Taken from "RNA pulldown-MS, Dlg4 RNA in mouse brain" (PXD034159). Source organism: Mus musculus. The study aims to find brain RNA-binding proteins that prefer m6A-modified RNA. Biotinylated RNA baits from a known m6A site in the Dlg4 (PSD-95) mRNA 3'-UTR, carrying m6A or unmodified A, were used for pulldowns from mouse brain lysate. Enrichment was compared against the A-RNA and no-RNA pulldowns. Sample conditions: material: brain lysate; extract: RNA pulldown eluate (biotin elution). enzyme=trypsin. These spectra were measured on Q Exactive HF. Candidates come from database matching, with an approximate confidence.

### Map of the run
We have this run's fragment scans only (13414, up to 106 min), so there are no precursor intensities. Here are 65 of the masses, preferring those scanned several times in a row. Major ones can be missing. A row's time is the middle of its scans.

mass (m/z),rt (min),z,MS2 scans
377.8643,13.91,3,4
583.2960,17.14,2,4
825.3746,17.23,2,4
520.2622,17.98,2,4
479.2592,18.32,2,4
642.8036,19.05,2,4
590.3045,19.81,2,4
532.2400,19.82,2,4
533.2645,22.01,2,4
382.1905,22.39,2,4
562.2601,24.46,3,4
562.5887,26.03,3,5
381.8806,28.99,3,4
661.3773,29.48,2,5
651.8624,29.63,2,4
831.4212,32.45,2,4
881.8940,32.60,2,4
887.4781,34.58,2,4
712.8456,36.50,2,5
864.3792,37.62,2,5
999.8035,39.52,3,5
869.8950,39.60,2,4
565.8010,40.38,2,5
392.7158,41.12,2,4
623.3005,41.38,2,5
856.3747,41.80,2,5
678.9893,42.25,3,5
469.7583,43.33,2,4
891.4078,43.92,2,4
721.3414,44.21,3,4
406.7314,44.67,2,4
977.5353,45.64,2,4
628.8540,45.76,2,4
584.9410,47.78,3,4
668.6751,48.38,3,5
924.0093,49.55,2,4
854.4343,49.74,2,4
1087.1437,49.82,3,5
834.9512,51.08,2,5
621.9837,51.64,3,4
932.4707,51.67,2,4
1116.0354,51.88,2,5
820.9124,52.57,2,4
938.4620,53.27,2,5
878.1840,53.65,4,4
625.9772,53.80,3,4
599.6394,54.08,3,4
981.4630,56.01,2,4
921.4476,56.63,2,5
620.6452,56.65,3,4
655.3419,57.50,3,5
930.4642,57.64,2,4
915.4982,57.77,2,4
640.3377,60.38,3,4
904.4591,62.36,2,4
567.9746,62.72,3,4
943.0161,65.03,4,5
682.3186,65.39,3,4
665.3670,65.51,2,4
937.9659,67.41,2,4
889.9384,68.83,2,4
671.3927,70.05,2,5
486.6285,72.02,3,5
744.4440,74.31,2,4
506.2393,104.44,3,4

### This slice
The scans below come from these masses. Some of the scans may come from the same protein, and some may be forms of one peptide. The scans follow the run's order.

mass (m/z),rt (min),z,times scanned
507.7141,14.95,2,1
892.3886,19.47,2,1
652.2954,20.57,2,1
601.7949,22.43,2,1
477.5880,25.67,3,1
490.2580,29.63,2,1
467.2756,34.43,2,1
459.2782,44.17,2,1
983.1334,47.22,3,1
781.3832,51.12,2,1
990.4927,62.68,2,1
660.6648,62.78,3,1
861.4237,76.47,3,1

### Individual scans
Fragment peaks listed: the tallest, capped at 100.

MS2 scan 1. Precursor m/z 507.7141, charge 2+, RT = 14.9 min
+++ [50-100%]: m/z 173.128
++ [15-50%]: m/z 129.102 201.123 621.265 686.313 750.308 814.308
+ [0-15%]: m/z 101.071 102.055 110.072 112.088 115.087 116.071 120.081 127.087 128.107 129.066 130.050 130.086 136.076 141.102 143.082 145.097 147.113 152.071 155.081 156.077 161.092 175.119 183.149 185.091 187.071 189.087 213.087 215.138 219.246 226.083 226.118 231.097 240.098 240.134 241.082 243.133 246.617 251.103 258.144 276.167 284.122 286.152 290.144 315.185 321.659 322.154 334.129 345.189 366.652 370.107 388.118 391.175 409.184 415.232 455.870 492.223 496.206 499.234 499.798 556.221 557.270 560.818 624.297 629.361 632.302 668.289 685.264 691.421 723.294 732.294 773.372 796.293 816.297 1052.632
What each peak is: 175.119 is y1, 322.154 is y2, 409.184 is y3, 556.221 is y4, 685.264 is y5, 814.308 is y6, 201.123 is b2, 345.189 is y3-CH4SO, 391.175 is y3-H2O, 492.223 is y4-CH4SO, 621.265 is y5-CH4SO, 334.129 is y5-H2O++, 750.308 is y6-CH4SO, 796.293 is y6-H2O, 173.128 is a2, 215.138 is internal LE-CO, 243.133 is internal LE, 102.055 is immonium E, 112.088 is immonium R-NH3
Proposed sequence: SLEEM[Oxidation]SM[Oxidation]R
Confidence: 99%
Alternatives: -

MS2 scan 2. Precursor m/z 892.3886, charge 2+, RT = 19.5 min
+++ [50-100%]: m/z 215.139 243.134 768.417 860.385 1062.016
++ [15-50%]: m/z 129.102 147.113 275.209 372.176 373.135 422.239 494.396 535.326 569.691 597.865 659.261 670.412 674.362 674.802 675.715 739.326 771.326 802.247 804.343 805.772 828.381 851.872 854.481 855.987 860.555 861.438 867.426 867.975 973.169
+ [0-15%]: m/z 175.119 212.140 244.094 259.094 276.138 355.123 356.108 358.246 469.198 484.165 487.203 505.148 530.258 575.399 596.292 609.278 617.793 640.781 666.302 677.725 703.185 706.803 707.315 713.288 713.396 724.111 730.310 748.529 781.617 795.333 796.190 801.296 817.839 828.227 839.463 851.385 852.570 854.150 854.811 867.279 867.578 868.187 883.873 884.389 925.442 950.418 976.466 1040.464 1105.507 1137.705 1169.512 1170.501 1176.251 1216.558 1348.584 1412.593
What each peak is: 147.113 is y1, 275.209 is y2, 422.239 is y3, 535.326 is y4, 925.442 is y7, 1040.464 is y8, 1169.512 is y9, 1412.593 is y11, 706.803 is y11++, 771.326 is y12++, 243.134 is b2, 372.176 is b3, 487.203 is b4, 129.102 is y1-H2O, 358.246 is y3-CH4SO, 640.781 is y10-NH3++, 674.802 is y11-CH4SO++, 739.326 is y12-CH4SO++, 469.198 is b4-H2O, 215.139 is a2, 860.385 is precursor-CH4SO++, 883.873 is precursor-NH3++, 355.123 is internal EDQ-H2O, 373.135 is internal EDQ
Proposed sequence: LEEDQEDM[Oxidation]NELM[Oxidation]KK
Confidence: 99%
Alternatives: -

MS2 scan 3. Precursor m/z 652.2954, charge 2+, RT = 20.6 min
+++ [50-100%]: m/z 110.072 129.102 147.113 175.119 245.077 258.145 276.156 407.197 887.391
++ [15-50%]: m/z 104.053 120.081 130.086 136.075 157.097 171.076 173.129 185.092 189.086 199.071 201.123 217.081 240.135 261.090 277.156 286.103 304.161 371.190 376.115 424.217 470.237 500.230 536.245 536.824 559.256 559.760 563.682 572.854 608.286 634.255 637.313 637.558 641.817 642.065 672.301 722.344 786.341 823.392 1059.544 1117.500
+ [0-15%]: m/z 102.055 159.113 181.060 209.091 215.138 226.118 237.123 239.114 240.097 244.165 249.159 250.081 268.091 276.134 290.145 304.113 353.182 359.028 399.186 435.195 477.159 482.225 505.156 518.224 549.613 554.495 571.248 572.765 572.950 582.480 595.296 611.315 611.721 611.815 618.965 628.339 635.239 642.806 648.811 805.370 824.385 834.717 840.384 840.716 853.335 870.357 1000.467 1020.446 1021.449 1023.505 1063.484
What each peak is: 147.113 is y1, 424.217 is y4, 571.248 is y5, 672.301 is y6, 786.341 is y7, 887.391 is y8, 1000.467 is y9, 217.081 is b2, 304.113 is b3, 129.102 is y1-H2O, 130.086 is y1-NH3, 407.197 is y4-NH3, 722.344 is y7-CH4SO, 823.392 is y8-CH4SO, 870.357 is y8-NH3, 435.195 is y8-H2O++, 1023.505 is y10-CH4SO, 199.071 is b2-H2O, 286.103 is b3-H2O, 399.186 is b4-H2O, 500.230 is b5-H2O, 102.055 is a1, 189.086 is a2, 104.053 is immonium M, 136.075 is immonium Y
Proposed sequence: ESSLTNTM[Oxidation]GGYK
Confidence: 99%
Alternatives: -

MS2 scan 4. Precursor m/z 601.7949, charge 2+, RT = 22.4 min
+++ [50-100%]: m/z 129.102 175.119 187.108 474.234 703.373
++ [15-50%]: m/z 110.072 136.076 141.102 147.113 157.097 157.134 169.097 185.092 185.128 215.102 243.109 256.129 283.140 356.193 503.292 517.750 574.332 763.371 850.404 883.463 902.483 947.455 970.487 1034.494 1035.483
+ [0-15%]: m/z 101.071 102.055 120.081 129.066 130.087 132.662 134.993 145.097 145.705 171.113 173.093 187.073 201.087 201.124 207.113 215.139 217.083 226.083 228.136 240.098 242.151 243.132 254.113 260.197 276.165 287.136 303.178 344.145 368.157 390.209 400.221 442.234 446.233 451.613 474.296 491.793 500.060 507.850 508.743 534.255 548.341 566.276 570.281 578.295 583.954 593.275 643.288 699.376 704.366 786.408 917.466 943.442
What each peak is: 175.119 is y1, 446.233 is y4, 593.275 is y5, 763.371 is y7, 850.404 is y8, 947.455 is y9, 474.234 is y9++, 1034.494 is y10, 517.750 is y10++, 566.276 is y11++, 169.097 is b2, 256.129 is b3, 699.376 is y7-CH4SO, 786.408 is y8-CH4SO, 883.463 is y9-CH4SO, 442.234 is y9-CH4SO++, 970.487 is y10-CH4SO, 508.743 is y10-H2O++, 141.102 is a2, 228.136 is a3
Proposed sequence: APSPSGLM[Oxidation]SPSR
Confidence: 99%
Alternatives: -

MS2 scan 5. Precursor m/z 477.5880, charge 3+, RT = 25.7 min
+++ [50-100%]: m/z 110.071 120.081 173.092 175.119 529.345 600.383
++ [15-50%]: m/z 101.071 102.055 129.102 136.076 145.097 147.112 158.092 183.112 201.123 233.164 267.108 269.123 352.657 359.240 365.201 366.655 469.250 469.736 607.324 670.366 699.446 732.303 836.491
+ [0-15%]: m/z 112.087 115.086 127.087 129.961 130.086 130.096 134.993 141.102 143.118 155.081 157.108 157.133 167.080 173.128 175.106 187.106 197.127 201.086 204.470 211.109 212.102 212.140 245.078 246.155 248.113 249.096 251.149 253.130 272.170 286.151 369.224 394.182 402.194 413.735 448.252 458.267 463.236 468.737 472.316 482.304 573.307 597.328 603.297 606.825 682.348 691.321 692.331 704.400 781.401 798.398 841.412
What each peak is: 175.119 is y1, 246.155 is y2, 359.240 is y3, 472.316 is y4, 529.345 is y5, 600.383 is y6, 699.446 is y7, 201.086 is b2, 732.303 is b6, 366.655 is b6++, 157.108 is y1-H2O, 158.092 is y1-NH3, 606.825 is y11-H2O++, 607.324 is y11-NH3++, 173.092 is a2, 101.071 is immonium Q, 102.055 is immonium E, 110.071 is immonium H, 112.087 is immonium R-NH3
Proposed sequence: AEQHEHVAGLLAR
Confidence: 99%
Alternatives: -

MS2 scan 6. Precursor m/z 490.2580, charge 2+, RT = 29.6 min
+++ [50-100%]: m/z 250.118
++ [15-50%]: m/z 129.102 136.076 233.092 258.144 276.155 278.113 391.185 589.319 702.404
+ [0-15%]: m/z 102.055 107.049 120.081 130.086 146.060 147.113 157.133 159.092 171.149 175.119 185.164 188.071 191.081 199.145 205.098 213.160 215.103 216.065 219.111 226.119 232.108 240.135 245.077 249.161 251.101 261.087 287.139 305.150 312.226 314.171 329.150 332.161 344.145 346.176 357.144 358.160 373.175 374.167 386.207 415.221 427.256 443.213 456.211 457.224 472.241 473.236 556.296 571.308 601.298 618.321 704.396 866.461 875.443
What each peak is: 147.113 is y1, 276.155 is y2, 391.185 is y3, 589.319 is y5, 702.404 is y6, 278.113 is b2, 129.102 is y1-H2O, 130.086 is y1-NH3, 258.144 is y2-H2O, 373.175 is y3-H2O, 472.241 is y4-H2O, 571.308 is y5-H2O, 261.087 is b2-NH3, 374.167 is b3-NH3, 473.236 is b4-NH3, 250.118 is a2, 171.149 is internal VV-CO, 185.164 is internal IV-CO, 199.145 is internal VV, 213.160 is internal IV, 215.103 is internal VD, 245.077 is internal DE, 312.226 is internal IVV, 314.171 is internal VVD, 344.145 is internal VDE, 427.256 is internal IVVD, 443.213 is internal VVDE, 102.055 is immonium E, 136.076 is immonium Y
Proposed sequence: NYIVVDEK
Confidence: 99%
Alternatives: -

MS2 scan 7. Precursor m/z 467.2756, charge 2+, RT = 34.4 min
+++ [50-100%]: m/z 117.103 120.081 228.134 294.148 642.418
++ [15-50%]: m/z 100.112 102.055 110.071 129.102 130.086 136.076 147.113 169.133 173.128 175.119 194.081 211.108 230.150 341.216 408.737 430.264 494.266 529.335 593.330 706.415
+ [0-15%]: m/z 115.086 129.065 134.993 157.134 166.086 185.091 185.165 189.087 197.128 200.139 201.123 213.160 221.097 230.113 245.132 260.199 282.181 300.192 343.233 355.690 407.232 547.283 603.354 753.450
What each peak is: 147.113 is y1, 294.148 is y2, 407.232 is y3, 494.266 is y4, 593.330 is y5, 706.415 is y6, 228.134 is b2, 341.216 is b3, 129.102 is y1-H2O, 130.086 is y1-NH3, 230.150 is y2-CH4SO, 343.233 is y3-CH4SO, 430.264 is y4-CH4SO, 529.335 is y5-CH4SO, 642.418 is y6-CH4SO, 408.737 is y7-H2O++, 211.108 is b2-NH3, 200.139 is a2, 282.181 is internal LVS-H2O, 300.192 is internal LVS
Proposed sequence: VQLVSIM[Oxidation]K
Confidence: 99%
Alternatives: -

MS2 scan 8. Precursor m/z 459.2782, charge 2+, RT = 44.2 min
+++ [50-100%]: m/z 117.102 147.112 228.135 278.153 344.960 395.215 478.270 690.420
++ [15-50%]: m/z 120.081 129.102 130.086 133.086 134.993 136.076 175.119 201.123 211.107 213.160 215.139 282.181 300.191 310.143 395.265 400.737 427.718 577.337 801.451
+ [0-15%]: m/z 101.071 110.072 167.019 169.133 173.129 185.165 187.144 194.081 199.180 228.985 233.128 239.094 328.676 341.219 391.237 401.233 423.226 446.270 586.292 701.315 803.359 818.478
Relative to scan 7, the neutral mass is about 15.99 Da lighter. Shared peaks include that scan's b2, b3 and y1. Moved by the same mass: that scan's y2 to 278.153, y3 to 391.237, y4 to 478.270, y5 to 577.337, y6 to 690.420.
What each peak is: 147.112 is y1, 278.153 is y2, 391.237 is y3, 478.270 is y4, 577.337 is y5, 690.420 is y6, 818.478 is y7, 228.135 is b2, 341.219 is b3, 129.102 is y1-H2O, 130.086 is y1-NH3, 801.451 is y7-NH3, 400.737 is y7-H2O++, 401.233 is y7-NH3++, 211.107 is b2-NH3, 173.129 is internal SI-CO, 185.165 is internal LV-CO, 201.123 is internal SI, 213.160 is internal LV, 282.181 is internal LVS-H2O, 300.191 is internal LVS, 101.071 is immonium Q
Proposed sequence: VQLVSIMK
Confidence: 99%
Alternatives: -

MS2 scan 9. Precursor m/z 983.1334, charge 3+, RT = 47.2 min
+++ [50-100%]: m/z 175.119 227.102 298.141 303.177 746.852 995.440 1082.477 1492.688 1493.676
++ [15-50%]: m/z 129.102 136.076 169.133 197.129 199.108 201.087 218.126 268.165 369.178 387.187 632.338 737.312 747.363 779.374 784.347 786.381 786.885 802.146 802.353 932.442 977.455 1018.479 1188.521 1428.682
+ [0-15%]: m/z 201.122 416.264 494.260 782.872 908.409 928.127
What each peak is: 175.119 is y1, 303.177 is y3, 416.264 is y4, 632.338 is y6, 779.374 is y7, 908.409 is y8, 995.440 is y9, 1082.477 is y10, 1492.688 is y14, 746.852 is y14++, 201.087 is b2, 802.353 is b9, 1188.521 is b13, 1018.479 is y10-CH4SO, 784.347 is b9-H2O, 977.455 is precursor-NH3+++, 169.133 is internal PV-CO, 197.129 is internal PV, 199.108 is internal PT, 201.122 is internal LS, 227.102 is internal PE, 268.165 is internal PVA, 298.141 is internal APE, 369.178 is internal APEA, 387.187 is internal ESGL, 494.260 is internal PVAPE
Proposed sequence: AEAESGLGSPTSTPVAPEALSSEM[Oxidation]SELGAR
Confidence: 90%
Alternatives: -

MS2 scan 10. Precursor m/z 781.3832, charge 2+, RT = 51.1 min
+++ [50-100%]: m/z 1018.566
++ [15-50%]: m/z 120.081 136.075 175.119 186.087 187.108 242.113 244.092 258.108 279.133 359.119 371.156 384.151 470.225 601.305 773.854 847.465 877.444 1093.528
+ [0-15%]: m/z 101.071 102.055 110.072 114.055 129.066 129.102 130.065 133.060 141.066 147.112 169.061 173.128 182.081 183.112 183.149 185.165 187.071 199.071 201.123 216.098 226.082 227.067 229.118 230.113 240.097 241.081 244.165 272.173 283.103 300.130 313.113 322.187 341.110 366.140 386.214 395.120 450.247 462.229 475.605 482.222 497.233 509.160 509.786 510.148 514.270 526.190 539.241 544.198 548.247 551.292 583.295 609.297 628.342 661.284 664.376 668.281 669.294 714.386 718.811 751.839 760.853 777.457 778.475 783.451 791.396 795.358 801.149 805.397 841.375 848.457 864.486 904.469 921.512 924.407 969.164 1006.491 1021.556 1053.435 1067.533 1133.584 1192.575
What each peak is: 175.119 is y1, 322.187 is y2, 450.247 is y3, 551.292 is y4, 664.376 is y5, 777.457 is y6, 864.486 is y7, 921.512 is y8, 1018.566 is y9, 509.786 is y9++, 1133.584 is y10, 186.087 is b2, 300.130 is b3, 544.198 is b5, 847.465 is y7-NH3, 169.061 is b2-NH3, 283.103 is b3-NH3, 526.190 is b5-H2O, 242.113 is internal PGS, 341.110 is internal NED-H2O, 359.119 is internal NED, 101.071 is immonium Q, 102.055 is immonium E, 120.081 is immonium F
Proposed sequence: GQNEDPGSLLTQFR
Confidence: 99%
Alternatives: -

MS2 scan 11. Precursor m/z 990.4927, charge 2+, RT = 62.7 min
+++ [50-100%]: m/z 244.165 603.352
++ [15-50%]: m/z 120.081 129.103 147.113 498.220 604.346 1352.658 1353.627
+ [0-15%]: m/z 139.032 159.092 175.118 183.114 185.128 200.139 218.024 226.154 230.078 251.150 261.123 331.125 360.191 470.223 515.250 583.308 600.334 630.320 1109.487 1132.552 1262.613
What each peak is: 147.113 is y1, 244.165 is y2, 603.352 is y5, 1132.552 is y9, 1352.658 is y11, 185.128 is b2, 515.250 is b5, 1262.613 is b11, 129.103 is y1-H2O, 226.154 is y2-H2O, 498.220 is b5-NH3, 230.078 is internal DN, 261.123 is internal PY, 331.125 is internal TDN, 360.191 is internal PYV, 159.092 is immonium W
Proposed sequence: LATDNIGYIDWDPYVPK
Confidence: 99%
Alternatives: -

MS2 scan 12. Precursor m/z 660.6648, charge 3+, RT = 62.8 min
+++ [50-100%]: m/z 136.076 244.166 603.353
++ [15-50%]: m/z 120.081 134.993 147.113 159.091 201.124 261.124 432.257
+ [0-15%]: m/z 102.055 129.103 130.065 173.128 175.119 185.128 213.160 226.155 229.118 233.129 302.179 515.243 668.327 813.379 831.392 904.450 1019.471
Same neutral mass as scan 11, at another charge and at about the same time. Shared peaks include scan 11's b2, b5, y1, y2 and y5.
What each peak is: 147.113 is y1, 244.166 is y2, 603.353 is y5, 302.179 is y5++, 904.450 is y7, 1019.471 is y8, 185.128 is b2, 515.243 is b5, 129.103 is y1-H2O, 226.155 is y2-H2O, 668.327 is b7-NH3, 831.392 is b8-NH3, 201.124 is internal ID-CO, 229.118 is internal ID, 233.129 is internal PY-CO, 261.124 is internal PY, 136.076 is immonium Y, 159.091 is immonium W
Proposed sequence: LATDNIGYIDWDPYVPK
Confidence: 90%
Alternatives: -

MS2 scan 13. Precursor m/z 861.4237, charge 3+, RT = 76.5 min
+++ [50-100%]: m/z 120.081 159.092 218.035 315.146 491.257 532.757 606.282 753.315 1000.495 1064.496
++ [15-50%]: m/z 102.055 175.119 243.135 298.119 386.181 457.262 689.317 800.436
What each peak is: 175.119 is y1, 491.257 is y5, 606.282 is y6, 753.315 is y7, 1064.496 is y10, 532.757 is y10++, 315.146 is b2, 386.181 is b3, 800.436 is b7, 689.317 is y7-CH4SO, 298.119 is b2-NH3, 243.135 is internal LE, 457.262 is internal TLLE, 102.055 is immonium E, 120.081 is immonium F, 159.092 is immonium W
Proposed sequence: WQALSTLLEAFGNSPTIM[Oxidation]N[Deamidated]GSATR
Confidence: 90%
Alternatives: -

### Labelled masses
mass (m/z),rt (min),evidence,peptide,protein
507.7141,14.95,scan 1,SLEEM[Oxidation]SM[Oxidation]R,Myo18a
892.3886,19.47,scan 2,LEEDQEDM[Oxidation]NELM[Oxidation]KK,Myo18a
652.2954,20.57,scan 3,ESSLTNTM[Oxidation]GGYK,Dapk1
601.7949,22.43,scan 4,APSPSGLM[Oxidation]SPSR,Camsap3
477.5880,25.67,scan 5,AEQHEHVAGLLAR,Dapk1
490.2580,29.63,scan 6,NYIVVDEK,Myo18a
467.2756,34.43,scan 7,VQLVSIM[Oxidation]K,Ncdn
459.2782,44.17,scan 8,VQLVSIMK,Ncdn
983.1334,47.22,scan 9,AEAESGLGSPTSTPVAPEALSSEM[Oxidation]SELGAR,Camsap3
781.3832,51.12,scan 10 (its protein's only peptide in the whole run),GQNEDPGSLLTQFR,Slc3a2 (rests on one peptide)
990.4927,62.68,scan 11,LATDNIGYIDWDPYVPK,Psme4
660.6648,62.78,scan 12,LATDNIGYIDWDPYVPK,Psme4
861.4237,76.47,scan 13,WQALSTLLEAFGNSPTIM[Oxidation]N[Deamidated]GSATR,Myo18a

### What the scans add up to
- Scans 1, 2, 6 and 13: 4 peptides of Unconventional myosin-XVIIIa (Myo18a, Q9JMH9). These scans cover residues 35-42, 532-555, 1135-1142 and 1744-1757 of its 2050 residues.
- Scans 3 and 5: 2 peptides of Death-associated protein kinase 1 (Dapk1, Q80YE7). These scans cover residues 652-664 and 1265-1276 of its 1442 residues.
- Scans 4 and 9: 2 peptides of Calmodulin-regulated spectrin-associated protein 3 (Camsap3, Q80VC9). These scans cover residues 578-607 and 1075-1086 of its 1252 residues.